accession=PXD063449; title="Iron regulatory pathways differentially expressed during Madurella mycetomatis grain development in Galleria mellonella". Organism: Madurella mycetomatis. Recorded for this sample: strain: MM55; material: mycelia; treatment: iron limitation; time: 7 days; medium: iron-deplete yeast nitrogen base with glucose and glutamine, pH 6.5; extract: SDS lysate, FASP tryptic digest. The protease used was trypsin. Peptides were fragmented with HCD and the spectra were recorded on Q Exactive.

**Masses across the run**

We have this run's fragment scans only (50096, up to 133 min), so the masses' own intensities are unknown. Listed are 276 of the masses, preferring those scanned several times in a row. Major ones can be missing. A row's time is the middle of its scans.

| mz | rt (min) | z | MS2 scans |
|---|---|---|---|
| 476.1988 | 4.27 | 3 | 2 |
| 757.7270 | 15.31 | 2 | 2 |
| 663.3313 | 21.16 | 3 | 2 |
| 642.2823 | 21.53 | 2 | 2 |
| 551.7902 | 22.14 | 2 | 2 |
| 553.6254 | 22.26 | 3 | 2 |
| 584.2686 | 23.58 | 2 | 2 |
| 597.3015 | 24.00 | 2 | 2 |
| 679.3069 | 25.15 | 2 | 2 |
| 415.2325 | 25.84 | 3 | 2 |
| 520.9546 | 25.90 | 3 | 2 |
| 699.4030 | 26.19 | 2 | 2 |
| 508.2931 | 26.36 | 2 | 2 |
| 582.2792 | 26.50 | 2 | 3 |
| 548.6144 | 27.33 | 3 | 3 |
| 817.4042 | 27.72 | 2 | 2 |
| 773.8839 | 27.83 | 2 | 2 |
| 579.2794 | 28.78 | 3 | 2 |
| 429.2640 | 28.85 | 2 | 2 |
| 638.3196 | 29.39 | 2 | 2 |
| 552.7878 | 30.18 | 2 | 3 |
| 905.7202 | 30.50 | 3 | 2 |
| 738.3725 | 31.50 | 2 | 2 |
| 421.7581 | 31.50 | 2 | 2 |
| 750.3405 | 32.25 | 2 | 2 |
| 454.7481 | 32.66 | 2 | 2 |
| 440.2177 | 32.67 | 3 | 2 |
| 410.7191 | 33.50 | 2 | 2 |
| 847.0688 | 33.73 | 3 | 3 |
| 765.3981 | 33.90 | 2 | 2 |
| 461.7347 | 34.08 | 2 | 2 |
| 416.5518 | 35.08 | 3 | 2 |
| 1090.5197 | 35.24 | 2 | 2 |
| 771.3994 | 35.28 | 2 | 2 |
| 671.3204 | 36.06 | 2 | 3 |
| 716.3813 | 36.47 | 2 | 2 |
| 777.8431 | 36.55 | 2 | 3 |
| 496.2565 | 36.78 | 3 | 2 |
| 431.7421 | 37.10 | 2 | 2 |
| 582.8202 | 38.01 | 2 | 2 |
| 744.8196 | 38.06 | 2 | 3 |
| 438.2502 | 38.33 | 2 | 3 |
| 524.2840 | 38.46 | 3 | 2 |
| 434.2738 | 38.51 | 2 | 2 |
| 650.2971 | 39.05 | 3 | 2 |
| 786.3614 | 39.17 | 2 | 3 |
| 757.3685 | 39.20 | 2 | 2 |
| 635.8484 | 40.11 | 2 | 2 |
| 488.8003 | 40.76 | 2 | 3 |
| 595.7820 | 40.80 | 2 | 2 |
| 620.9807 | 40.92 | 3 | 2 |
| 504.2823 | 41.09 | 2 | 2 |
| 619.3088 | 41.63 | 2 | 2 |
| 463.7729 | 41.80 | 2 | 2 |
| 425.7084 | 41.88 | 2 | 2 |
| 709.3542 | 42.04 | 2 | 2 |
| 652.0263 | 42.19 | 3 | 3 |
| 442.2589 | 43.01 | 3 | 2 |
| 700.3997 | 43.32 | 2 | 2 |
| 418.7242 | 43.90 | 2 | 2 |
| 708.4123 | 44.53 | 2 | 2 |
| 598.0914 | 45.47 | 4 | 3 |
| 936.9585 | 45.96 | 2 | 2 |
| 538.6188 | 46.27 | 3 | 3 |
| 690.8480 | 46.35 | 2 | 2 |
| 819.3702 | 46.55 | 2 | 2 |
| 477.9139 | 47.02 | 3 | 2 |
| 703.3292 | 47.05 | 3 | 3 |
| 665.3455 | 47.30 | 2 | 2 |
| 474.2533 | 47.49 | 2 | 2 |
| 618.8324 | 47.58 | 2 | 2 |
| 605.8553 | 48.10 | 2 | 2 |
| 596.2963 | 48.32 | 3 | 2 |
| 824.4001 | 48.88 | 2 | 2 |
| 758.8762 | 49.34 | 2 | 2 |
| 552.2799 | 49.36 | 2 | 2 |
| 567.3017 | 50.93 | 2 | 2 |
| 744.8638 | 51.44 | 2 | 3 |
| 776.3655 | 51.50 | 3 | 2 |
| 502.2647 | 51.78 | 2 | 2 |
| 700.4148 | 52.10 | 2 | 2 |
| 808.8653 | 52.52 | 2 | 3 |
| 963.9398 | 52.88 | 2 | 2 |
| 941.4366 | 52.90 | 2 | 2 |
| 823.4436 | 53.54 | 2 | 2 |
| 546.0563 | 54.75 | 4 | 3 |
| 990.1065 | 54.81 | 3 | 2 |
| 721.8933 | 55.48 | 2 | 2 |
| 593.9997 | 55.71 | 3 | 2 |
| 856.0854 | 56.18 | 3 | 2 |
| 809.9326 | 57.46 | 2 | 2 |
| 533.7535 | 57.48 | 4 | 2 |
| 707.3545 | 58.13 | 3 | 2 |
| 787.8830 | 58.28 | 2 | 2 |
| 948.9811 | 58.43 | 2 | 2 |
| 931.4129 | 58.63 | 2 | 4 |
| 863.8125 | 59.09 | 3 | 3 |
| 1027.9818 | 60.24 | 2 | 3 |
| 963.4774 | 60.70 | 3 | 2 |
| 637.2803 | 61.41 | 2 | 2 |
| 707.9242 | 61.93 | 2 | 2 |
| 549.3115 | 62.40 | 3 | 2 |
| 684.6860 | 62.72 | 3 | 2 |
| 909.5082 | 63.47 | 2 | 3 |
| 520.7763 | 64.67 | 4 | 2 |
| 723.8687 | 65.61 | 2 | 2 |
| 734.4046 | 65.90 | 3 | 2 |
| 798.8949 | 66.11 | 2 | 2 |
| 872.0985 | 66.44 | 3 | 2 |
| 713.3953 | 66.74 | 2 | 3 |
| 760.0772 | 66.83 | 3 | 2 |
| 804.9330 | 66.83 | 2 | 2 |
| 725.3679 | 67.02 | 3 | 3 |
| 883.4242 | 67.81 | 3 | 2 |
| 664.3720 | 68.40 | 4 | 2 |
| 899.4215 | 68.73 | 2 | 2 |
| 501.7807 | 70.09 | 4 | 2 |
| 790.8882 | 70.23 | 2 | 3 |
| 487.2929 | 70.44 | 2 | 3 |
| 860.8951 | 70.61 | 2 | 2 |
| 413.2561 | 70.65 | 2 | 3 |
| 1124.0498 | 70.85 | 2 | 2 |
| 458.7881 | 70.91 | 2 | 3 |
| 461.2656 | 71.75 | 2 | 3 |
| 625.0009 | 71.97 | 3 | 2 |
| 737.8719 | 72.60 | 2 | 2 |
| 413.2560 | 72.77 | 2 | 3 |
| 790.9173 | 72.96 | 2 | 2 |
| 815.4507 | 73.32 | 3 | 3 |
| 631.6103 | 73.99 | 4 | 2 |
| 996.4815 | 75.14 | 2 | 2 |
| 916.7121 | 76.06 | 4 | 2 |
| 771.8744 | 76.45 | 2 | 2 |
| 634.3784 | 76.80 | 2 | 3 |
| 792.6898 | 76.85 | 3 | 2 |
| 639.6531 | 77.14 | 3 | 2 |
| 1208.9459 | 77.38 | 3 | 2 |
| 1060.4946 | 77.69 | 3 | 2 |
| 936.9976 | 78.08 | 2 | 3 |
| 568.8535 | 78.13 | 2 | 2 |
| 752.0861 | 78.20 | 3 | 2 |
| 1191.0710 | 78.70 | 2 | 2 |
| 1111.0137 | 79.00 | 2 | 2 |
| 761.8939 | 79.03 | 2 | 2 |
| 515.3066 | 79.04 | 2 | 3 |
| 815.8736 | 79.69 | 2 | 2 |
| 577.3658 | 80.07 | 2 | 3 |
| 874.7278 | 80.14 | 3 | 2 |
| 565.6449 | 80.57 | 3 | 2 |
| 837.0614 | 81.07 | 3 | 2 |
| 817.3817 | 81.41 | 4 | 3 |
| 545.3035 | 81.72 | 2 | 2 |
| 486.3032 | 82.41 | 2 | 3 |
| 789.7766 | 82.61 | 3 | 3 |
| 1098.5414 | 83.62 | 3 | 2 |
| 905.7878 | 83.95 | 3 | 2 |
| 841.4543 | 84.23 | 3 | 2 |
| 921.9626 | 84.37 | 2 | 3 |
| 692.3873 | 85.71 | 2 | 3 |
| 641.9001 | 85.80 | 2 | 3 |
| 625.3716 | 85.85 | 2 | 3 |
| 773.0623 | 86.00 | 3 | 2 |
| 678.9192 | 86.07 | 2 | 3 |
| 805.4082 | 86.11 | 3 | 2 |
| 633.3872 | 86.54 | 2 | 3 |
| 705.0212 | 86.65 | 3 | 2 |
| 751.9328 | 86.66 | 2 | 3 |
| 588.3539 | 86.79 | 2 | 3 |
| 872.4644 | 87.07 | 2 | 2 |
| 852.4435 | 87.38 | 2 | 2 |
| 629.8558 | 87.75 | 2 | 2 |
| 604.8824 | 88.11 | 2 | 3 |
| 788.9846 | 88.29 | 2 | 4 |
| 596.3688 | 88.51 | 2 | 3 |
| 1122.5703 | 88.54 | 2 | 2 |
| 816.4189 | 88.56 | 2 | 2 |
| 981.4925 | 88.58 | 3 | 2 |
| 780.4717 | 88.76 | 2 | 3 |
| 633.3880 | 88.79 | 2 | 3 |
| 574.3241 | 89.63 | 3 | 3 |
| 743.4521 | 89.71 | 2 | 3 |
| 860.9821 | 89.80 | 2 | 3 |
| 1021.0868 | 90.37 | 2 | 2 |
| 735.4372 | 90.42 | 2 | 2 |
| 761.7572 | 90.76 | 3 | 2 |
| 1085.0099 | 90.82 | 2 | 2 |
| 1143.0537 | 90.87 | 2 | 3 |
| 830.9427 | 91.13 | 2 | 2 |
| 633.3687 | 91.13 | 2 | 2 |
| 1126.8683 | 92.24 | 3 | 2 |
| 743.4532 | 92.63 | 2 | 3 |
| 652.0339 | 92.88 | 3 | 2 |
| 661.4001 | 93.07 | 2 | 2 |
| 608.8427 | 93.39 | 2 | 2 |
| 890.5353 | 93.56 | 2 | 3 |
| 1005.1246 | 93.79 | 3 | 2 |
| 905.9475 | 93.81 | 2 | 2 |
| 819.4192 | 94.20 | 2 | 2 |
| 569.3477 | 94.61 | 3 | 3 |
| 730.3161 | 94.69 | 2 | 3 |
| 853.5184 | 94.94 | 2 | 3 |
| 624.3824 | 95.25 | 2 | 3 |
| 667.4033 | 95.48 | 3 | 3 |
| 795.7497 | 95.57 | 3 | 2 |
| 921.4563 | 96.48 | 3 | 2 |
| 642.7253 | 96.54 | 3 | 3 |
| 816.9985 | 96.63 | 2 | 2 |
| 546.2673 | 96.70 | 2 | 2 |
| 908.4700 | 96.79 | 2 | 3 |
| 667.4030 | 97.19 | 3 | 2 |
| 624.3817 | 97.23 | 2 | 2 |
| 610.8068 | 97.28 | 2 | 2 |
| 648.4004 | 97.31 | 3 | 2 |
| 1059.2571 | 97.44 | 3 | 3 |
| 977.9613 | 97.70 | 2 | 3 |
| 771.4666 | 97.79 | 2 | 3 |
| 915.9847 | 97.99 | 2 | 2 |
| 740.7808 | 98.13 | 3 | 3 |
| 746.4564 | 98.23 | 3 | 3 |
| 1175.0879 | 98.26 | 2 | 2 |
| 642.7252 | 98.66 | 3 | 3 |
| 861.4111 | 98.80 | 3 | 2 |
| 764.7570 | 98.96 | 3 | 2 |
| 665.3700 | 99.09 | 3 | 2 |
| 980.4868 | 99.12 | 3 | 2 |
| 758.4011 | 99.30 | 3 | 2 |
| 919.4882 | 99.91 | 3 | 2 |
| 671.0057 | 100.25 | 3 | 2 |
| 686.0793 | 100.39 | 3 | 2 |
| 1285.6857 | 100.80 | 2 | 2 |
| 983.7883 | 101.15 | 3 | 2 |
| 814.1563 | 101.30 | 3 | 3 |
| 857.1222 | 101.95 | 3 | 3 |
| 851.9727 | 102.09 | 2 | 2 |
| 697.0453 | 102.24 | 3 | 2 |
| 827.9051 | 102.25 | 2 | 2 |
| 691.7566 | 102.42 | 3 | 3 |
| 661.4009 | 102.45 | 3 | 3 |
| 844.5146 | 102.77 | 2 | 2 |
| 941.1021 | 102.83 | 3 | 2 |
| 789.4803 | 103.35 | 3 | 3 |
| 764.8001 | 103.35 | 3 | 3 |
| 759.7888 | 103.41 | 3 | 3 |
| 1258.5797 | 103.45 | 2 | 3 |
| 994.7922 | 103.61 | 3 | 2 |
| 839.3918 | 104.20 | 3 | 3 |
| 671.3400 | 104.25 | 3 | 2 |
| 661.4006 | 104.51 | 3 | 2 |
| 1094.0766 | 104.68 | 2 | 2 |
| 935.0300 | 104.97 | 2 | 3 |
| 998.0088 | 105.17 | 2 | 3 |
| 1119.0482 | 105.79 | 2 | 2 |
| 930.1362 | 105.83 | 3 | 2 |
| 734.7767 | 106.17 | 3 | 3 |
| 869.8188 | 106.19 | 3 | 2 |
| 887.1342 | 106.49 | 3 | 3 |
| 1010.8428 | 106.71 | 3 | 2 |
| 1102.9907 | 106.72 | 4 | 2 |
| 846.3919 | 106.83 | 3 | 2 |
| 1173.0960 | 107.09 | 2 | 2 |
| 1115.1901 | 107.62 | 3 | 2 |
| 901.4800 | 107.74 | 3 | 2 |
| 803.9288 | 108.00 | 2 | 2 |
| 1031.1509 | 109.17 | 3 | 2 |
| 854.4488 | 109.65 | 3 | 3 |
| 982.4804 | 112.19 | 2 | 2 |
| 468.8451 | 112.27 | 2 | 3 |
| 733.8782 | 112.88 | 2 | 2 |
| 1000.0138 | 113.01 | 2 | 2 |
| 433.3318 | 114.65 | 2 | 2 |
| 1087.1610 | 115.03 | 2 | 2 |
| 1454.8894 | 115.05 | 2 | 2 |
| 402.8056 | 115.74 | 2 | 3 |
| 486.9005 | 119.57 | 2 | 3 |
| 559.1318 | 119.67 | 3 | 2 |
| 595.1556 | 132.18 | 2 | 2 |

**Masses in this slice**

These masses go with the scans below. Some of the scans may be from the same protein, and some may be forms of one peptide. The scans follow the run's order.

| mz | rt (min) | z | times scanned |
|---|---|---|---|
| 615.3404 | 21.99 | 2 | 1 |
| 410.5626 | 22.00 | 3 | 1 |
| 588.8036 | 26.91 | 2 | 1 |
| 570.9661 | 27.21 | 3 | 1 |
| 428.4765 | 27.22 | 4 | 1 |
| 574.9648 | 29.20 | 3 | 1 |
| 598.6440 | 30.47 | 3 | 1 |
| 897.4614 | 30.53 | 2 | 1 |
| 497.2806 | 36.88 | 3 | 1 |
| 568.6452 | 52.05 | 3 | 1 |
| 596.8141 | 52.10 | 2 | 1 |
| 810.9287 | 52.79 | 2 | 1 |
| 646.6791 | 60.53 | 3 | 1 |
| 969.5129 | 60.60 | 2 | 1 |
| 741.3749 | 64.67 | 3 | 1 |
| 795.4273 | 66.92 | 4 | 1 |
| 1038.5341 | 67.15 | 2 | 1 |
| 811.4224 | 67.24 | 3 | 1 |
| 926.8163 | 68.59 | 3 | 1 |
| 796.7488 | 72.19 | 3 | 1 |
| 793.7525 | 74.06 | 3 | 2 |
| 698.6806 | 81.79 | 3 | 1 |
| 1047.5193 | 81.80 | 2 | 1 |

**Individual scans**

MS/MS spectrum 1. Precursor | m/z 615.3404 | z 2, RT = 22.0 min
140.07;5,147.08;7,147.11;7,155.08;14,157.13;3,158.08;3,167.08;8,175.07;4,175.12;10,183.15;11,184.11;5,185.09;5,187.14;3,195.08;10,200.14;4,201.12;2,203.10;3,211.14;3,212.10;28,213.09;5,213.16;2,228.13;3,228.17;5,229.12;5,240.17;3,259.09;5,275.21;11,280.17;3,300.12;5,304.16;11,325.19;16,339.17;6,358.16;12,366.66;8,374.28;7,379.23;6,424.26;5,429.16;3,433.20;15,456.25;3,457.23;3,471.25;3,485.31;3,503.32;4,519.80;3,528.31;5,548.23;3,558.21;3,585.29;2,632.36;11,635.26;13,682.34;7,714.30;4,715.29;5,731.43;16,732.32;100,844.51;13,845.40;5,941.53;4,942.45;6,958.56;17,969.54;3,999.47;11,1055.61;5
Interpreted peaks: 958.56 = y8; 731.43 = y6; 325.19 = internal PNL; 844.51 = y7; 358.16 = internal VEE; 632.36 = y5; 275.21 = y2; 374.28 = y3; 147.08 = a2; 682.34 = internal PNLVEE; 147.11 = y1; 1055.61 = y9; 528.31 = y9++; 424.26 = internal PNLV; 175.07 = b2; 503.32 = y4; 941.53 = y8-NH3; 457.23 = internal VEEV; 471.25 = internal LVEE; 519.80 = y9-NH3++; 485.31 = y4-H2O; 456.25 = internal NLVE
Suggested sequence: SSPNLVEEVKK
Match confidence: almost certain, 99%
Protein: alcohol dehydrogenase (MMYC01_200737, A0A175WGF1)

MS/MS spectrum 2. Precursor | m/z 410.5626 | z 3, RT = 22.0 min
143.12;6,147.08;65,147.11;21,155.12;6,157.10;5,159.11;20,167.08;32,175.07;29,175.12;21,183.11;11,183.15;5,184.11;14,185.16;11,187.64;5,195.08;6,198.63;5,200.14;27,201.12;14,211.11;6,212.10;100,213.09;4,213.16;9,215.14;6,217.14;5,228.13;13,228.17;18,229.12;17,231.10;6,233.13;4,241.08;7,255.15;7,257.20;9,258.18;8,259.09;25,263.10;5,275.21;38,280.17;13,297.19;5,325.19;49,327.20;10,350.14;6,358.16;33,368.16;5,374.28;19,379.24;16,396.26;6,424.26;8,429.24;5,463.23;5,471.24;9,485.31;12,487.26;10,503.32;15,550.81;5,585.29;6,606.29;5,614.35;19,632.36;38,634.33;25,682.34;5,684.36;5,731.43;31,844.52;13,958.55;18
The same neutral mass as scan 1, at another charge and at about the same time. Shared peaks include scan 1's y1, y2, y3, y4, y5, y6, y7 and y8.
Interpreted peaks: 147.08 = a2; 325.19 = internal PNL; 632.36 = y5; 275.21 = y2; 358.16 = internal VEE; 731.43 = y6; 175.07 = b2; 147.11 = y1; 374.28 = y3; 614.35 = y5-H2O; 958.55 = y8; 503.32 = y4; 844.52 = y7; 485.31 = y4-H2O; 327.20 = internal NLV; 471.24 = internal LVEE; 257.20 = y2-H2O; 424.26 = internal PNLV; 258.18 = y2-NH3; 682.34 = internal PNLVEE; 187.64 = y3++; 368.16 = b4-H2O
Suggested sequence: SSPNLVEEVKK
Match confidence: almost certain, 99%
Protein: alcohol dehydrogenase (MMYC01_200737, A0A175WGF1)

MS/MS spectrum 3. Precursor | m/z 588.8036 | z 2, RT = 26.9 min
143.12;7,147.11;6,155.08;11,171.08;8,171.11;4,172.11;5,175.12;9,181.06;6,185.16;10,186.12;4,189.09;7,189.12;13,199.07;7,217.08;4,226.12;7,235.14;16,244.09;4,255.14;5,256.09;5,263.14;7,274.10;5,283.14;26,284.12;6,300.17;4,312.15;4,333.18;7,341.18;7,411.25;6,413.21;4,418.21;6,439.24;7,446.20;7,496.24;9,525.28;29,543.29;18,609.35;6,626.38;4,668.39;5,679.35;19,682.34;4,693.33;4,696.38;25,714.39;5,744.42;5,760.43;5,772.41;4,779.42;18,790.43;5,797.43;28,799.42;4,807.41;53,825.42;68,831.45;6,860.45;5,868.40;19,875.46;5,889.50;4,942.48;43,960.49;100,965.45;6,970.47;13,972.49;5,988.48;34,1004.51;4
Interpreted peaks: 960.49 = a9; 825.42 = b8; 807.41 = b8-H2O; 988.48 = b9; 525.28 = b5-H2O; 797.43 = a8; 283.14 = internal PGQ; 679.35 = b7-H2O; 543.29 = b5; 970.47 = b9-H2O; 189.12 = y2; 439.24 = internal RPGQ; 189.09 = a2; 446.20 = internal PGQY; 263.14 = b5-H2O++; 199.07 = b2-H2O; 274.10 = b3; 790.43 = y7; 256.09 = b3-H2O; 171.11 = y2-H2O; 413.21 = b8++; 217.08 = b2
Suggested sequence: ESGLRPGQYVA
Match confidence: almost certain, 99%
Protein: alcohol dehydrogenase (MMYC01_200737, A0A175WGF1)

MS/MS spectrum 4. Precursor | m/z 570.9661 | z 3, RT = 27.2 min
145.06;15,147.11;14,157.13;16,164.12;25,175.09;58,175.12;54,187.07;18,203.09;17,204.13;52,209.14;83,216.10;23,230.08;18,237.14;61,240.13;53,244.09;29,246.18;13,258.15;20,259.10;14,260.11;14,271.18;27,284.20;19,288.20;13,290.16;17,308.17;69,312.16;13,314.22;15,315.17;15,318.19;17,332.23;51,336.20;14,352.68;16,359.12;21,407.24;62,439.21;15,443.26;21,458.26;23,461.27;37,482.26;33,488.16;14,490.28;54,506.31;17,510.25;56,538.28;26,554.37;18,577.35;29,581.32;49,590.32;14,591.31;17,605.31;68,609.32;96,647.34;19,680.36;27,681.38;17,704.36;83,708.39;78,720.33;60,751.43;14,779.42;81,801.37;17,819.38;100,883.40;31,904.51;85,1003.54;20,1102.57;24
Interpreted peaks: 819.38 = y8; 609.32 = b6; 704.36 = y7; 779.42 = b8; 708.39 = b7; 308.17 = internal GLH; 407.24 = internal GLHV; 175.09 = a2; 510.25 = b5; 204.13 = y2; 332.23 = y3; 581.32 = a6; 461.27 = y4; 482.26 = a5; 244.09 = internal GGE; 1102.57 = y11; 359.12 = internal DGGE; 443.26 = y4-H2O; 284.20 = internal VAI; 647.34 = y6; 230.08 = internal DGG; 203.09 = b2; 801.37 = y8-H2O; 591.31 = b6-H2O; 352.68 = y7++; 439.21 = internal MGLH; 314.22 = y3-H2O; 315.17 = y6-H2O++; 260.11 = b3; 147.11 = y1; 590.32 = y5; 336.20 = internal HVV; 751.43 = a8
Suggested sequence: AMGLHVVAIDGGEEKGK
Match confidence: almost certain, 99%
Protein: alcohol dehydrogenase (MMYC01_200737, A0A175WGF1)

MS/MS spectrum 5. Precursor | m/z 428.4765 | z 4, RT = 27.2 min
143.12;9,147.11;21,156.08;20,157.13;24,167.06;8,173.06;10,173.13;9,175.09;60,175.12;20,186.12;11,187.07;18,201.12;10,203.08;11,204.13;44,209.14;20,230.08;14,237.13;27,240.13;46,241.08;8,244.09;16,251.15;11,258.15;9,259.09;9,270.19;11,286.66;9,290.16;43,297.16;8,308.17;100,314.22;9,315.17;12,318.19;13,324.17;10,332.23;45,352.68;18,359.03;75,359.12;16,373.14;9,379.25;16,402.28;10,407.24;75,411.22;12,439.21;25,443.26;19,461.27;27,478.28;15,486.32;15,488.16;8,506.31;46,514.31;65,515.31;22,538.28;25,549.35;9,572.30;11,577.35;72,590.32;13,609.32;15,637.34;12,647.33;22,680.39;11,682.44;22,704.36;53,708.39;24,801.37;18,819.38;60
The same neutral mass as scan 4, at another charge and at about the same time. Shared peaks include that scan's y2, y3, y4, y5, y6, y7, y7++ and y8.
Interpreted peaks: 308.17 = internal GLH; 407.24 = internal GLHV; 175.09 = a2; 819.38 = y8; 704.36 = y7; 332.23 = y3; 204.13 = y2; 461.27 = y4; 439.21 = internal MGLH; 708.39 = b7; 647.33 = y6; 147.11 = y1; 443.26 = y4-H2O; 801.37 = y8-H2O; 352.68 = y7++; 359.12 = internal DGGE; 244.09 = internal GGE; 609.32 = b6; 230.08 = internal DGG; 590.32 = y5; 315.17 = y6-H2O++; 572.30 = y5-H2O; 203.08 = b2; 186.12 = y2-H2O; 680.39 = a7; 324.17 = y6++; 373.14 = internal GGEE; 314.22 = y3-H2O; 286.66 = y5-H2O++
Suggested sequence: AMGLHVVAIDGGEEKGK
Match confidence: almost certain, 99%
Protein: alcohol dehydrogenase (MMYC01_200737, A0A175WGF1)

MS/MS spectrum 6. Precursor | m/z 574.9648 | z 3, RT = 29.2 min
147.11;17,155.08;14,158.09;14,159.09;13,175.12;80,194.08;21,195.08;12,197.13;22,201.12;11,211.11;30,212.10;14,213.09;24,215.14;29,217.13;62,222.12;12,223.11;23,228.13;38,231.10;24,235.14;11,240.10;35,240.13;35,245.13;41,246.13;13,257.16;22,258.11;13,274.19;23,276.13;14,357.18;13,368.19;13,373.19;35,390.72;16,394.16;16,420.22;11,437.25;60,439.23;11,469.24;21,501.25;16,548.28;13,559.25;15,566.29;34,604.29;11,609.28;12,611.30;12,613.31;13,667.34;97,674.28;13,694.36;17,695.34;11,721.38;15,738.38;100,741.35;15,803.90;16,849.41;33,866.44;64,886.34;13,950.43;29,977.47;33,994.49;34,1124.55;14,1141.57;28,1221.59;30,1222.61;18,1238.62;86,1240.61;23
Interpreted peaks: 738.38 = y6; 667.34 = y5; 1238.62 = y10; 175.12 = y1; 866.44 = y7; 217.13 = internal PF-CO; 437.25 = y3; 245.13 = internal PF; 228.13 = b2; 373.19 = internal PFQ; 240.10 = internal QE-H2O; 994.49 = y8; 566.29 = y4; 849.41 = y7-NH3; 977.47 = y8-NH3; 211.11 = b2-NH3; 1221.59 = y10-NH3; 1141.57 = y9; 213.09 = internal TE-H2O; 231.10 = internal TE; 274.19 = y2; 257.16 = y2-NH3; 394.16 = internal TEY; 501.25 = internal PFQQ; 803.90 = y13-NH3++; 158.09 = y1-NH3; 1124.55 = y9-NH3; 276.13 = internal FQ; 548.28 = y4-H2O; 258.11 = internal QE; 611.30 = y10-NH3++; 420.22 = y3-NH3
Suggested sequence: VQEKPFQQATEYVR
Match confidence: almost certain, 99%
Protein: alcohol dehydrogenase (MMYC01_200737, A0A175WGF1)

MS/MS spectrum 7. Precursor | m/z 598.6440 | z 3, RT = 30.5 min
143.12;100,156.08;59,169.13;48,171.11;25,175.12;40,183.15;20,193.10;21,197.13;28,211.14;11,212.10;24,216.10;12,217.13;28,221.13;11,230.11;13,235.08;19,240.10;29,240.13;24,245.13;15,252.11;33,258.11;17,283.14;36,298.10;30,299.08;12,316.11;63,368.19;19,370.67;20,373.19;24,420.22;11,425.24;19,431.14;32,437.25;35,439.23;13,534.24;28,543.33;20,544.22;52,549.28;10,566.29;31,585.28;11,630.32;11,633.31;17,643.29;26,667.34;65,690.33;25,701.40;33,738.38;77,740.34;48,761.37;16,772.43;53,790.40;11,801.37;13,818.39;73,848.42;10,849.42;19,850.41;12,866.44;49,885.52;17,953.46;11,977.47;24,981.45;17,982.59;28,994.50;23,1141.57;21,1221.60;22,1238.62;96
Compared with scan 6, the neutral mass is about 71.04 Da heavier. Shared peaks include that scan's y3, y4, y5, y6, y7, y8, y9 and y10.
Interpreted peaks: 143.12 = a2; 1238.62 = y10; 738.38 = y6; 667.34 = y5; 866.44 = y7; 175.12 = y1; 437.25 = y3; 566.29 = y4; 171.11 = b2; 977.47 = y8-NH3; 373.19 = internal PFQ; 994.50 = y8; 1221.60 = y10-NH3; 1141.57 = y9; 849.42 = y7-NH3; 420.22 = y3-NH3; 848.42 = y7-H2O
Suggested sequence: AVQEKPFQQATEYVR
Match confidence: almost certain, 99%
Protein: alcohol dehydrogenase (MMYC01_200737, A0A175WGF1)

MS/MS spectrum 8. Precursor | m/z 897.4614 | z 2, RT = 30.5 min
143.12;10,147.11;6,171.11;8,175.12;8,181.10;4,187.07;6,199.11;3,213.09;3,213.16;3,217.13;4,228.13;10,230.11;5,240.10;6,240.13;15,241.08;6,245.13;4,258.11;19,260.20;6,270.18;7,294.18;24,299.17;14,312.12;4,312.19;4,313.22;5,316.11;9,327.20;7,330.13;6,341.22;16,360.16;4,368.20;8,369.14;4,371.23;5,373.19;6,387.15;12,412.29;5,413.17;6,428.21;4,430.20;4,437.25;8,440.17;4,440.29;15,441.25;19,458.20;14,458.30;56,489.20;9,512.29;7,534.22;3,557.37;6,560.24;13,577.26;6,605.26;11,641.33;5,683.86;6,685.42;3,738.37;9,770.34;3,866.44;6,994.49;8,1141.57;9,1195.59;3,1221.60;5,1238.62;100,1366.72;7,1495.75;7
The same neutral mass as scan 7, in a different charge state and at about the same time. Shared peaks include that scan's b2, y1, y3, y6, y7, y8, y9 and y10.
Interpreted peaks: 1238.62 = y10; 299.17 = b3; 143.12 = a2; 1141.57 = y9; 738.37 = y6; 994.49 = y8; 171.11 = b2; 175.12 = y1; 437.25 = y3; 1366.72 = y11; 1495.75 = y12; 683.86 = y11++; 866.44 = y7; 373.19 = internal PFQ; 1221.60 = y10-NH3; 430.20 = internal QATE; 428.21 = b4
Suggested sequence: AVQEKPFQQATEYVR
Match confidence: almost certain, 99%
Protein: alcohol dehydrogenase (MMYC01_200737, A0A175WGF1)

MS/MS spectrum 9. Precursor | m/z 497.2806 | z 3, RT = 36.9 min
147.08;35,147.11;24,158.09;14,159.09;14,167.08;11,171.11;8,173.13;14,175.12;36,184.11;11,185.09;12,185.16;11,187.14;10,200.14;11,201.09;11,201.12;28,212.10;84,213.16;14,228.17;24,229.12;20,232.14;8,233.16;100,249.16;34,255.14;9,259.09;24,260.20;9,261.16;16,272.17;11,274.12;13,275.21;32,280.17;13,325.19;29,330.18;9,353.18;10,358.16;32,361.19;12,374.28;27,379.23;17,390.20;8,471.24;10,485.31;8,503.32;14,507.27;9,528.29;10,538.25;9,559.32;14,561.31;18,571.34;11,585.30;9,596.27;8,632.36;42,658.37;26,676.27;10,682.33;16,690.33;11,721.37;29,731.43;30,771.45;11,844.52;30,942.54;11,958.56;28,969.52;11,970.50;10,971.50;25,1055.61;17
Compared with scan 1, the neutral mass is about 260.15 Da heavier. Shared peaks include that scan's y2, y3, y4, y5, y6, y7, y8 and y9.
Interpreted peaks: 233.16 = a2; 632.36 = y5; 275.21 = y2; 358.16 = internal VEE; 731.43 = y6; 844.52 = y7; 325.19 = internal PNL; 958.56 = y8; 374.28 = y3; 147.11 = y1; 1055.61 = y9; 261.16 = b2; 503.32 = y4; 471.24 = internal LVEE; 330.18 = b3-H2O; 485.31 = y4-H2O
Suggested sequence: FLSSPNLVEEVKK
Match confidence: almost certain, 99%
Protein: alcohol dehydrogenase (MMYC01_200737, A0A175WGF1)

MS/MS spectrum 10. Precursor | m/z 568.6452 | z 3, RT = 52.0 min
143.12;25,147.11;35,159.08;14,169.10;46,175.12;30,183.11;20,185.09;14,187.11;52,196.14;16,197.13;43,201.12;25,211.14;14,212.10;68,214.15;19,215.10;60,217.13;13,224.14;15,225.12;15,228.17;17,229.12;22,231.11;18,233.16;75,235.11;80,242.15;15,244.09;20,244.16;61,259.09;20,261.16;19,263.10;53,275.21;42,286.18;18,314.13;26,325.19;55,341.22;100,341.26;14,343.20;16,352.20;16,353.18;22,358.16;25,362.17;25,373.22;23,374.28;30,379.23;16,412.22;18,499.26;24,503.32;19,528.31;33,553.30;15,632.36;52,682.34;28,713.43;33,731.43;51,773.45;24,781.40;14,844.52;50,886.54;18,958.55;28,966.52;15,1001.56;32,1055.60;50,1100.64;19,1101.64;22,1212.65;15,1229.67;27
Compared with scan 9, this peptide measures about 214.09 Da heavier. Recurring here: scan 9's y2, y3, y4, y5, y6, y7, y8 and y9.
Interpreted peaks: 215.10 = b2; 325.19 = internal PNL; 632.36 = y5; 187.11 = a2; 731.43 = y6; 1055.60 = y9; 844.52 = y7; 275.21 = y2; 147.11 = y1; 713.43 = y6-H2O; 528.31 = y9++; 374.28 = y3; 958.55 = y8; 682.34 = internal PNLVEE; 1229.67 = y11; 362.17 = b3; 358.16 = internal VEE; 503.32 = y4; 412.22 = internal SPNL; 553.30 = internal PNLVE; 1212.65 = y11-NH3
Suggested sequence: VDFLSSPNLVEEVKK
Match confidence: almost certain, 99%
Protein: alcohol dehydrogenase (MMYC01_200737, A0A175WGF1)

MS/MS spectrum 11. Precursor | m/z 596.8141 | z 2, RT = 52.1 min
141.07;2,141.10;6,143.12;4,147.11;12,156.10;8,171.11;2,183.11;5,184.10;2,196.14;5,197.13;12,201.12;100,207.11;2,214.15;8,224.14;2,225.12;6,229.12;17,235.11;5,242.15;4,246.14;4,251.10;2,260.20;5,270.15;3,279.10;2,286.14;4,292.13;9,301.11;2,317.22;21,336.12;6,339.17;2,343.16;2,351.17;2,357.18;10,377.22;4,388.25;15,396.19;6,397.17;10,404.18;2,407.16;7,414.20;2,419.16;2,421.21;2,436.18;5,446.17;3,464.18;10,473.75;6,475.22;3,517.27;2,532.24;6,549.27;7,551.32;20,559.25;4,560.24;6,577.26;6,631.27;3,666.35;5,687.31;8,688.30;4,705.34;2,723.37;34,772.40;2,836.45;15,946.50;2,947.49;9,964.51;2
Interpreted peaks: 201.12 = a2; 723.37 = y7; 317.22 = y3; 551.32 = y5; 229.12 = b2; 388.25 = y4; 836.45 = y8; 147.11 = y1; 357.18 = b3; 947.49 = y9-NH3; 292.13 = internal YAG; 214.15 = internal IQ-CO; 407.16 = internal GDYA; 336.12 = internal GDY; 473.75 = y9-H2O++; 260.20 = y2; 235.11 = internal YA; 666.35 = y6; 286.14 = internal LGD; 242.15 = internal IQ; 143.12 = internal LG-CO; 964.51 = y9; 414.20 = internal QLGD; 207.11 = internal YA-CO; 171.11 = internal LG; 279.10 = internal DY; 946.50 = y9-H2O; 251.10 = internal DY-CO; 339.17 = b3-H2O
Suggested sequence: DIQLGDYAGIK
Match confidence: almost certain, 99%
Protein: alcohol dehydrogenase (MMYC01_200737, A0A175WGF1)

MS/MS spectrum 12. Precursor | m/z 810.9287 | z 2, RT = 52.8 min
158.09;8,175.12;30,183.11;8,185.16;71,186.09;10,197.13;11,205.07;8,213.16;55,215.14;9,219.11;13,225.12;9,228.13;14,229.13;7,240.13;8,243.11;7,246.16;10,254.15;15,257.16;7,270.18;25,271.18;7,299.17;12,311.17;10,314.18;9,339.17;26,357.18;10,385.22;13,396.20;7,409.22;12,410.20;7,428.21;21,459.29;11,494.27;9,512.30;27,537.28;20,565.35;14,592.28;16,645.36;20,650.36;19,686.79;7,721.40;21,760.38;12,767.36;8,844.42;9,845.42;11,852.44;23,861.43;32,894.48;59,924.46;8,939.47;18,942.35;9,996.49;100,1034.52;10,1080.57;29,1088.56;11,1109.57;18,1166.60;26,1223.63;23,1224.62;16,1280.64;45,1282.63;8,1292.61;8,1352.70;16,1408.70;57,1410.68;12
Interpreted peaks: 996.49 = y9; 185.16 = a2; 1408.70 = y15; 213.16 = b2; 1280.64 = y13; 175.12 = y1; 1166.60 = y11; 270.18 = b3; 1223.63 = y12; 852.44 = y7; 721.40 = y6; 537.28 = y4; 650.36 = y5; 939.47 = y8; 1109.57 = y10; 228.13 = internal VGA; 409.22 = y3; 246.16 = y2; 186.09 = internal GAG; 494.27 = b7-H2O; 158.09 = y1-NH3; 243.11 = internal GAGG; 229.13 = y2-NH3
Suggested sequence: IVGAGGGLGSMAIQYAR
Match confidence: almost certain, 99%
Protein: alcohol dehydrogenase (MMYC01_200737, A0A175WGF1)

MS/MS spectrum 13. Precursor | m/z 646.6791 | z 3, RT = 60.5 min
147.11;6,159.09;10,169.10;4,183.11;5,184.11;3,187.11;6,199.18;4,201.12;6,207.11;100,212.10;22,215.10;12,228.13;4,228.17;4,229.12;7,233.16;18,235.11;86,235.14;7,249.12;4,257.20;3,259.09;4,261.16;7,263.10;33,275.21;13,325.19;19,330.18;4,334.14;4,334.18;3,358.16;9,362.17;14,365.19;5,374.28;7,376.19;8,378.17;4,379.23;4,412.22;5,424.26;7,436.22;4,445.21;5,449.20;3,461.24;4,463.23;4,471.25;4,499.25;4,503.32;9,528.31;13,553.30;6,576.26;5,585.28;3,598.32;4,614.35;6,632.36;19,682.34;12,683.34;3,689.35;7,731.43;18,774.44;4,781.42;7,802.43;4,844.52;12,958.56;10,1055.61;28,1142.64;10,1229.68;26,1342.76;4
Against scan 10, this peptide measures about 234.10 Da heavier. Shared peaks include scan 10's y4, y5, y6, y7, y8, y9, y9++ and y11. Moved by the same mass: scan 10's b2 to 449.20 (b4 here).
Interpreted peaks: 207.11 = a2; 235.11 = b2; 263.10 = internal DF; 1055.61 = y9; 1229.68 = y11; 212.10 = internal PN; 632.36 = y5; 325.19 = internal PNL; 731.43 = y6; 233.16 = internal FL-CO; 362.17 = internal VDF; 275.21 = y2; 528.31 = y9++; 682.34 = internal PNLVEE; 215.10 = internal VD; 844.52 = y7; 1142.64 = y10; 958.56 = y8; 503.32 = y4; 358.16 = internal VEE; 376.19 = internal DFL; 261.16 = internal FL; 374.28 = y3; 424.26 = internal PNLV; 614.35 = y5-H2O; 187.11 = internal VD-CO; 201.12 = internal LS; 147.11 = y1; 553.30 = internal PNLVE; 183.11 = internal LS-H2O; 412.22 = internal SPNL; 378.17 = internal YVD; 228.17 = internal VK; 1342.76 = y12; 259.09 = internal EE; 228.13 = internal NL; 334.18 = b3; 449.20 = b4; 184.11 = internal PN-CO; 257.20 = y2-H2O
Suggested sequence: AYVDFLSSPNLVEEVKK
Match confidence: almost certain, 99%
Protein: alcohol dehydrogenase (MMYC01_200737, A0A175WGF1)

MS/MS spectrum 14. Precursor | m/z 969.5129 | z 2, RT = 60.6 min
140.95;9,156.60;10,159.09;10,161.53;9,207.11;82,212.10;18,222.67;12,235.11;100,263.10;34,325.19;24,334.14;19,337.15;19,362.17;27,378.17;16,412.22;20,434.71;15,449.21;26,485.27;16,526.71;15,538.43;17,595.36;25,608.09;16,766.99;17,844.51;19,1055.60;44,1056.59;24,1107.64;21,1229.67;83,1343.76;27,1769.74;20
Same neutral mass as scan 13, in a different charge state and at about the same time. Shared peaks include scan 13's b2, b4, y7, y9 and y11.
Interpreted peaks: 235.11 = b2; 1229.67 = y11; 207.11 = a2; 1055.60 = y9; 263.10 = internal DF; 362.17 = internal VDF; 449.21 = b4; 325.19 = internal PNL; 412.22 = internal SPNL; 844.51 = y7; 212.10 = internal PN
Suggested sequence: AYVDFLSSPNLVEEVKK
Match confidence: highly likely, 90%
Protein: alcohol dehydrogenase (MMYC01_200737, A0A175WGF1)

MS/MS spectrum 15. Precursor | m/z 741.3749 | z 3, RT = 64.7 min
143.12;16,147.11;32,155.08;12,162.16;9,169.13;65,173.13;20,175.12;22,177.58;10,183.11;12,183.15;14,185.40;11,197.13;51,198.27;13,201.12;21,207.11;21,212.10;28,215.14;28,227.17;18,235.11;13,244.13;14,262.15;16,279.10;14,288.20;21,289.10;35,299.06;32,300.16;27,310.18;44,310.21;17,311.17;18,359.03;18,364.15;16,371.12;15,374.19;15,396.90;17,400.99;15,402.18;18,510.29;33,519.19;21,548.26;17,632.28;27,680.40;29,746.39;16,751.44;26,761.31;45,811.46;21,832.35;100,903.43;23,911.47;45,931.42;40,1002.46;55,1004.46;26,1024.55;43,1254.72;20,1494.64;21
Interpreted peaks: 832.35 = b7; 169.13 = internal PV-CO; 1002.46 = b9; 197.13 = internal PV; 761.31 = b6; 911.47 = y8; 310.18 = y2; 1024.55 = y9; 931.42 = b8; 289.10 = internal C(+57.02)AG; 510.29 = y4; 147.11 = y1; 680.40 = y6; 215.14 = internal IT; 300.16 = internal EAV; 632.28 = b5; 751.44 = y7; 903.43 = a8; 519.19 = b4; 201.12 = internal TV; 173.13 = internal TV-CO; 310.21 = internal PVL; 244.13 = b2; 183.11 = internal TV-H2O
Suggested sequence: KDC(+57.02)DLEAVAPVLC(+57.02)AGITVYK
Match confidence: almost certain, 99%
Protein: alcohol dehydrogenase (MMYC01_200737, A0A175WGF1)

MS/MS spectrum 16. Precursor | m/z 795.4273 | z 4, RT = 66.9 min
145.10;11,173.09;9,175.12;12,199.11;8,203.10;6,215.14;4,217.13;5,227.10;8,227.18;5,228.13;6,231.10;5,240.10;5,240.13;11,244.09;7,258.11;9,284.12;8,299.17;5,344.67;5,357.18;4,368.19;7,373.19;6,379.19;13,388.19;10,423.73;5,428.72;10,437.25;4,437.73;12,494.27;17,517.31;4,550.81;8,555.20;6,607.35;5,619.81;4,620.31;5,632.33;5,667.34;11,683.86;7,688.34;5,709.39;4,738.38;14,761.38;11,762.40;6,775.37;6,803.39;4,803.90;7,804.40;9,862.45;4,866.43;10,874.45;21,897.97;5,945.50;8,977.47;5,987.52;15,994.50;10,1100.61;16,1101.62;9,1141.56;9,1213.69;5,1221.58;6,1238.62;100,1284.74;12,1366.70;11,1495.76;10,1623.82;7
Compared with scan 7, the neutral mass is about 1384.77 Da heavier. Recurring here: scan 7's y1, y3, y5, y6, y7, y8, y9 and y10.
Interpreted peaks: 1238.62 = y10; 738.38 = y6; 175.12 = y1; 145.10 = a2; 667.34 = y5; 1366.70 = y11; 866.43 = y7; 994.50 = y8; 1495.76 = y12; 1141.56 = y9; 173.09 = b2; 258.11 = internal QE; 804.40 = y13-NH3++ iso1; 945.50 = y16-NH3++; 284.12 = internal PEG; 199.11 = internal TP; 227.10 = internal PE; 683.86 = y11++; 803.90 = y13-NH3++; 1623.82 = y13; 373.19 = internal PFQ; 203.10 = internal TE-CO; 228.13 = internal VQ; 1221.58 = y10-NH3; 977.47 = y8-NH3; 620.31 = y10++ iso1; 227.18 = internal LL; 299.17 = internal AVQ; 231.10 = internal TE; 240.10 = internal QE-H2O; 437.25 = y3; 357.18 = internal VQE; 619.81 = y10++; 803.39 = y13-H2O++
Suggested sequence: ATPEGLGPHSVLLLAVQEKPFQQATEYVR
Match confidence: highly likely, 90%
Protein: alcohol dehydrogenase (MMYC01_200737, A0A175WGF1)

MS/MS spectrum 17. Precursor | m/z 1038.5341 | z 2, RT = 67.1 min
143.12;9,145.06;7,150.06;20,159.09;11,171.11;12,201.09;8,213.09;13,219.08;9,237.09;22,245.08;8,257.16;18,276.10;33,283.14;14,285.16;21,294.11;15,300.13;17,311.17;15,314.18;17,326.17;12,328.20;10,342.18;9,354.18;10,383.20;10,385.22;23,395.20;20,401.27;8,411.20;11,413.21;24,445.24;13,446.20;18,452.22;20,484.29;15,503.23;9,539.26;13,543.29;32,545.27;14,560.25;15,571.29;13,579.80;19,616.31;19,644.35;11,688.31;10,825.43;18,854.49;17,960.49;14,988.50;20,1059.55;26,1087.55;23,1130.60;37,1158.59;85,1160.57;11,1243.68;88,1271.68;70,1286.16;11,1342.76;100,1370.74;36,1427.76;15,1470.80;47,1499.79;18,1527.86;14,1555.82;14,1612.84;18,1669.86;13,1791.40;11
Interpreted peaks: 1243.68 = a12; 1158.59 = b11; 1271.68 = b12; 1130.60 = a11; 1370.74 = b13; 276.10 = y3-H2O; 543.29 = b5; 1059.55 = a10; 1087.55 = b10; 237.09 = y2; 285.16 = internal VGAG; 150.06 = y1; 579.80 = b11++; 616.31 = internal PGQYVA; 825.43 = b8; 446.20 = y5-H2O; 1612.84 = b17; 1427.76 = b14; 560.25 = y7-H2O; 294.11 = y3; 283.14 = internal PGQ; 1555.82 = b16; 545.27 = internal PGQYV; 1669.86 = b18; 688.31 = y9-H2O; 503.23 = y6-H2O; 219.08 = y2-H2O
Suggested sequence: ESGLRPGQYVAIVGAGGGLGSM
Match confidence: almost certain, 98%
Protein: alcohol dehydrogenase (MMYC01_200737, A0A175WGF1)

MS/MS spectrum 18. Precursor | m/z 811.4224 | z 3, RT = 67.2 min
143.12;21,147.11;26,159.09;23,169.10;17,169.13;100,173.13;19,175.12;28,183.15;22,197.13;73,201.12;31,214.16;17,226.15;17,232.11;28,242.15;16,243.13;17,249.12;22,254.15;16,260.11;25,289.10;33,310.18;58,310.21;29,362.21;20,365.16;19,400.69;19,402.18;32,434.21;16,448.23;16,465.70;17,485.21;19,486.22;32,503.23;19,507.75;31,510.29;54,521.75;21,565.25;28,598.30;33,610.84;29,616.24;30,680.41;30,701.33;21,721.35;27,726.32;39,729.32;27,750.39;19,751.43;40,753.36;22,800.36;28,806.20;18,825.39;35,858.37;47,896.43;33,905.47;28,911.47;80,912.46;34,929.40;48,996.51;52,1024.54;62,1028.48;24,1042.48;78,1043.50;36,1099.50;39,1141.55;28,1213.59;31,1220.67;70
Compared with scan 15, this peptide measures about 210.14 Da heavier. The peaks in common include that scan's y1, y2, y4, y6, y7, y8 and y9. Shifted by that mass: scan 15's b4 to 729.32 (b6 here), b7 to 1042.48 (b9 here), b8 to 1141.55 (b10 here).
Interpreted peaks: 911.47 = y8; 1042.48 = b9; 1220.67 = y11; 1024.54 = y9; 310.18 = y2; 510.29 = y4; 751.43 = y7; 825.39 = b7-NH3; 598.30 = internal PVLC(+57.02)AG; 289.10 = internal C(+57.02)AG; 896.43 = b17-H2O++; 402.18 = internal LC(+57.02)AG; 616.24 = internal PKDC(+57.02)D; 680.41 = y6; 610.84 = y11++; 310.21 = internal PVL; 1141.55 = b10; 729.32 = b6; 147.11 = y1; 183.15 = a2; 701.33 = a6; 521.75 = b9++; 365.16 = b6++; 242.15 = internal AVA
Suggested sequence: IPKDC(+57.02)DLEAVAPVLC(+57.02)AGITVYK
Match confidence: almost certain, 98%
Protein: alcohol dehydrogenase (MMYC01_200737, A0A175WGF1)

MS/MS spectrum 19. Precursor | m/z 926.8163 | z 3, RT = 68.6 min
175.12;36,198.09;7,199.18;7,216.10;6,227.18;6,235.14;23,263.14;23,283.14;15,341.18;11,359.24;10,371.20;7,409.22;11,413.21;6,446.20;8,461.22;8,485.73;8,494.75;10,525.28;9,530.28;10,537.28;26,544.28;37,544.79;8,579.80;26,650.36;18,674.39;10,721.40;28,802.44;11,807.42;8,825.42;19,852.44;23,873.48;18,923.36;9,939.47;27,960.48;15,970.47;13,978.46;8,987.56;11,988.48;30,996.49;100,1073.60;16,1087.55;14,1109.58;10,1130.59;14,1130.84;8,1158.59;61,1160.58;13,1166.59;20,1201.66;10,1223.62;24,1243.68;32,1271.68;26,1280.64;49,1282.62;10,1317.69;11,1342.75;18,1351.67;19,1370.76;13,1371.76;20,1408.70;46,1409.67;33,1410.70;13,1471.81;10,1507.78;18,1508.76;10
Against scan 17, the neutral mass is about 702.37 Da heavier. The peaks in common include that scan's b8, b10, b11, b11++, b12 and b13. Shifted by that mass: that scan's y1 to 852.44 (y7 here), y2 to 939.47 (y8 here), y3 to 996.49 (y9 here).
Interpreted peaks: 996.49 = y9; 1158.59 = b11; 1280.64 = y13; 1408.70 = y15; 544.28 = b10++; 175.12 = y1; 1243.68 = a12; 988.48 = b9; 721.40 = y6; 939.47 = y8; 537.28 = y4; 1271.68 = b12; 579.80 = b11++; 1223.62 = y12; 852.44 = y7; 263.14 = b5-H2O++; 1166.59 = y11; 1371.76 = b13 iso1; 825.42 = b8; 1351.67 = y14; 650.36 = y5; 1507.78 = y16; 1342.75 = a13; 283.14 = internal PGQ; 1087.55 = b10; 1130.59 = a11; 1370.76 = b13; 970.47 = b9-H2O; 409.22 = y3; 1109.58 = y10; 494.75 = b9++; 525.28 = b5-H2O; 807.42 = b8-H2O; 446.20 = internal PGQY; 485.73 = b9-H2O++; 413.21 = b8++
Suggested sequence: ESGLRPGQYVAIVGAGGGLGSMAIQYAR
Match confidence: almost certain, 99%
Protein: alcohol dehydrogenase (MMYC01_200737, A0A175WGF1)

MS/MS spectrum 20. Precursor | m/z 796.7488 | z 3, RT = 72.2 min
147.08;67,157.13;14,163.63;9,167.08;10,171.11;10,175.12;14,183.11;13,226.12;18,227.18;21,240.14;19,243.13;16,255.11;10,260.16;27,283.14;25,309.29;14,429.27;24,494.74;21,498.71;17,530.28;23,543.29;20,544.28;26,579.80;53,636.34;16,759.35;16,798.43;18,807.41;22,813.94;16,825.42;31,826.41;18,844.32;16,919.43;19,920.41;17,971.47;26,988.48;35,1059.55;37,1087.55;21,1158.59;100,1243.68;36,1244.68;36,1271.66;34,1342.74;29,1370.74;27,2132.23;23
Against scan 17, the neutral mass is about 312.17 Da heavier. Recurring here: that scan's b5, b8, b10, b11, b11++ and b13.
Interpreted peaks: 1158.59 = b11; 147.08 = y1; 579.80 = b11++; 988.48 = b9; 825.42 = b8; 1342.74 = a13; 1370.74 = b13; 260.16 = y2; 544.28 = b10++; 283.14 = internal PGQ; 807.41 = b8-H2O; 1087.55 = b10; 494.74 = b9++; 543.29 = b5; 243.13 = y2-NH3; 636.34 = b12++; 171.11 = internal GL
Suggested sequence: ESGLRPGQYVAIVGAGGGLGSMAIQ
Match confidence: highly likely, 90%
Protein: alcohol dehydrogenase (MMYC01_200737, A0A175WGF1)

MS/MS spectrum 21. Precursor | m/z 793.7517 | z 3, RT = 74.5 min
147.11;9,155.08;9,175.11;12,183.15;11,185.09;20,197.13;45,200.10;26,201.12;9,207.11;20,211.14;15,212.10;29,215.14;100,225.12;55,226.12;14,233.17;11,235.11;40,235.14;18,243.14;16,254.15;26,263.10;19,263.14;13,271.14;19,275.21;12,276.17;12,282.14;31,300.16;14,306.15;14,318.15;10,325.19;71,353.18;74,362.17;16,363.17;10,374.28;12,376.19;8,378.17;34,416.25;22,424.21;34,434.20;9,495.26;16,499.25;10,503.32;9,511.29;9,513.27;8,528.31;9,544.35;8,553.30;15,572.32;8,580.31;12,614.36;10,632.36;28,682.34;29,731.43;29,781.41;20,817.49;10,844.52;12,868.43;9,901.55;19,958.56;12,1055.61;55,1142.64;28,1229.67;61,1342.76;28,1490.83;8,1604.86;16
Against scan 13, the neutral mass is about 441.22 Da heavier. Recurring here: scan 13's y6, y7, y8, y9, y9++, y10, y11 and y12.
Interpreted peaks: 215.14 = a2; 353.18 = b4-H2O; 325.19 = internal PNL; 1229.67 = y11; 1055.61 = y9; 225.12 = b2-H2O; 235.11 = internal AY; 378.17 = internal YVD; 282.14 = b3-H2O; 731.43 = y6; 212.10 = internal PN; 682.34 = internal PNLVEE; 632.36 = y5; 1342.76 = y12; 1142.64 = y10; 200.10 = internal GAA; 207.11 = internal AY-CO; 185.09 = internal SP; 271.14 = internal GAAA; 263.10 = internal DF; 235.14 = internal YV-CO; 243.14 = b2; 495.26 = b6-H2O; 1604.86 = y14; 362.17 = internal VDF; 553.30 = internal PNLVE; 306.15 = internal AAY; 300.16 = b3; 263.14 = internal YV; 374.28 = y3; 958.56 = y8; 275.21 = y2; 844.52 = y7; 614.36 = y5-H2O; 528.31 = y9++; 147.11 = y1; 503.32 = y4; 201.12 = internal LS; 513.27 = b6; 376.19 = internal DFL
Suggested sequence: ELGAAAYVDFLSSPNLVEEVKK
Match confidence: almost certain, 99%
Protein: alcohol dehydrogenase (MMYC01_200737, A0A175WGF1)

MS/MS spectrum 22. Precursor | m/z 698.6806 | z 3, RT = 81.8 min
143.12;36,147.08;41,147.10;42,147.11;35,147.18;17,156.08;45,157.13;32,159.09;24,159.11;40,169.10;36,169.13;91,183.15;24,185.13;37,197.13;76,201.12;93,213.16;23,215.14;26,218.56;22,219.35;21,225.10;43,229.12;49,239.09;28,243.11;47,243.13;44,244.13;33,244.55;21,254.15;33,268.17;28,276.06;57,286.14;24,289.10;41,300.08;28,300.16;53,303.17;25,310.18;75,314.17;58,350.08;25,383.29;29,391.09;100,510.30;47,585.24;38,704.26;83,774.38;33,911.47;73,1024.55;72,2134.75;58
Compared with scan 15, this peptide measures about 128.08 Da lighter. Recurring here: that scan's y1, y2, y4, y8 and y9. Shifted by that mass: that scan's b7 to 704.26 (b6 here).
Interpreted peaks: 391.09 = b3; 704.26 = b6; 310.18 = y2; 911.47 = y8; 1024.55 = y9; 314.17 = internal LEA; 276.06 = b2; 300.16 = internal EAV; 510.30 = y4; 289.10 = internal C(+57.02)AG; 147.08 = y2-NH3++; 147.11 = y1; 268.17 = internal VAP
Suggested sequence: DC(+57.02)DLEAVAPVLC(+57.02)AGITVYK
Match confidence: highly likely, 90%
Protein: alcohol dehydrogenase (MMYC01_200737, A0A175WGF1)

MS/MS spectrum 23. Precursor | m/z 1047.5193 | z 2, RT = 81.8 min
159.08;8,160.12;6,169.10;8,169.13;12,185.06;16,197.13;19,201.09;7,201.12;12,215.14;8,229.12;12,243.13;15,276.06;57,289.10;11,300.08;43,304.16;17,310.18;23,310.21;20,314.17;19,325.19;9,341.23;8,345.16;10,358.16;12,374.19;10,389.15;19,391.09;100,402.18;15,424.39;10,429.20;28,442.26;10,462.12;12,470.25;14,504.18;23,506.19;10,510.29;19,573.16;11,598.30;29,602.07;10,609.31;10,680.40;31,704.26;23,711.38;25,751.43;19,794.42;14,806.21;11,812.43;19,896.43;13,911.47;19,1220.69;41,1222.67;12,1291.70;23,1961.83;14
The same neutral mass as scan 22, at another charge and at about the same time. Recurring here: that scan's b2, b3, b6, y2, y4 and y8.
Interpreted peaks: 391.09 = b3; 276.06 = b2; 1220.69 = y11; 680.40 = y6; 598.30 = internal PVLC(+57.02)AG; 429.20 = internal DLEA; 310.18 = y2; 704.26 = b6; 504.18 = b4; 1291.70 = y12; 310.21 = internal PVL; 314.17 = internal LEA; 197.13 = internal PV; 510.29 = y4; 751.43 = y7; 911.47 = y8; 389.15 = internal C(+57.02)DL; 243.13 = internal LE; 402.18 = internal LC(+57.02)AG; 201.12 = internal TV; 358.16 = internal DLE; 169.13 = internal PV-CO; 229.12 = internal DL; 289.10 = internal C(+57.02)AG; 345.16 = internal LC(+57.02)A; 215.14 = internal IT; 169.10 = internal AP; 201.09 = internal EA
Suggested sequence: DC(+57.02)DLEAVAPVLC(+57.02)AGITVYK
Match confidence: almost certain, 99%
Protein: alcohol dehydrogenase (MMYC01_200737, A0A175WGF1)

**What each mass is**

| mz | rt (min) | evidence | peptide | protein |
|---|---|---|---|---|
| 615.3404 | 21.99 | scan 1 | SSPNLVEEVKK | alcohol dehydrogenase (A0A175WGF1) |
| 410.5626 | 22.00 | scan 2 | SSPNLVEEVKK | alcohol dehydrogenase (A0A175WGF1) |
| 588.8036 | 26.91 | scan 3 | ESGLRPGQYVA | alcohol dehydrogenase (A0A175WGF1) |
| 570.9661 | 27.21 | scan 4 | AMGLHVVAIDGGEEKGK | alcohol dehydrogenase (A0A175WGF1) |
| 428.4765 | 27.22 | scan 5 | AMGLHVVAIDGGEEKGK | alcohol dehydrogenase (A0A175WGF1) |
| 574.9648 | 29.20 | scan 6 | VQEKPFQQATEYVR | alcohol dehydrogenase (A0A175WGF1) |
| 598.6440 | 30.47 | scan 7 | AVQEKPFQQATEYVR | alcohol dehydrogenase (A0A175WGF1) |
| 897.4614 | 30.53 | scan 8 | AVQEKPFQQATEYVR | alcohol dehydrogenase (A0A175WGF1) |
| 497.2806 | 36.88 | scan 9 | FLSSPNLVEEVKK | alcohol dehydrogenase (A0A175WGF1) |
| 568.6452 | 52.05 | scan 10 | VDFLSSPNLVEEVKK | alcohol dehydrogenase (A0A175WGF1) |
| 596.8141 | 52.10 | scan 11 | DIQLGDYAGIK | alcohol dehydrogenase (A0A175WGF1) |
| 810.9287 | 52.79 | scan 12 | IVGAGGGLGSMAIQYAR | alcohol dehydrogenase (A0A175WGF1) |
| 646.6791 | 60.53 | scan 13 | AYVDFLSSPNLVEEVKK | alcohol dehydrogenase (A0A175WGF1) |
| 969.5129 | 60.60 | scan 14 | AYVDFLSSPNLVEEVKK | alcohol dehydrogenase (A0A175WGF1) |
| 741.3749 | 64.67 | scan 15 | KDC(+57.02)DLEAVAPVLC(+57.02)AGITVYK | alcohol dehydrogenase (A0A175WGF1) |
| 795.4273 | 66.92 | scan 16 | ATPEGLGPHSVLLLAVQEKPFQQATEYVR | alcohol dehydrogenase (A0A175WGF1) |
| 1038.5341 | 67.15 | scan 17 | ESGLRPGQYVAIVGAGGGLGSM | alcohol dehydrogenase (A0A175WGF1) |
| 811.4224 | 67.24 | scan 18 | IPKDC(+57.02)DLEAVAPVLC(+57.02)AGITVYK | alcohol dehydrogenase (A0A175WGF1) |
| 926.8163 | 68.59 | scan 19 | ESGLRPGQYVAIVGAGGGLGSMAIQYAR | alcohol dehydrogenase (A0A175WGF1) |
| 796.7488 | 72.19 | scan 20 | ESGLRPGQYVAIVGAGGGLGSMAIQ | alcohol dehydrogenase (A0A175WGF1) |
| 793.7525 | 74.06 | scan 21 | ELGAAAYVDFLSSPNLVEEVKK | alcohol dehydrogenase (A0A175WGF1) |
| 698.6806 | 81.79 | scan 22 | DC(+57.02)DLEAVAPVLC(+57.02)AGITVYK | alcohol dehydrogenase (A0A175WGF1) |
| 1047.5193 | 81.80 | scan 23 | DC(+57.02)DLEAVAPVLC(+57.02)AGITVYK | alcohol dehydrogenase (A0A175WGF1) |

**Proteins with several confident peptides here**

- Scans 1, 2, 3, 4, 5, 6, 7, 8, 9, 10, 11, 12, 13, 14, 15, 16, 17, 18, 19, 20, 21, 22 and 23: 18 peptides of alcohol dehydrogenase (MMYC01_200737, A0A175WGF1). These scans cover residues 85-95, 143-164, 168-212 and 216-266 of its 353 residues.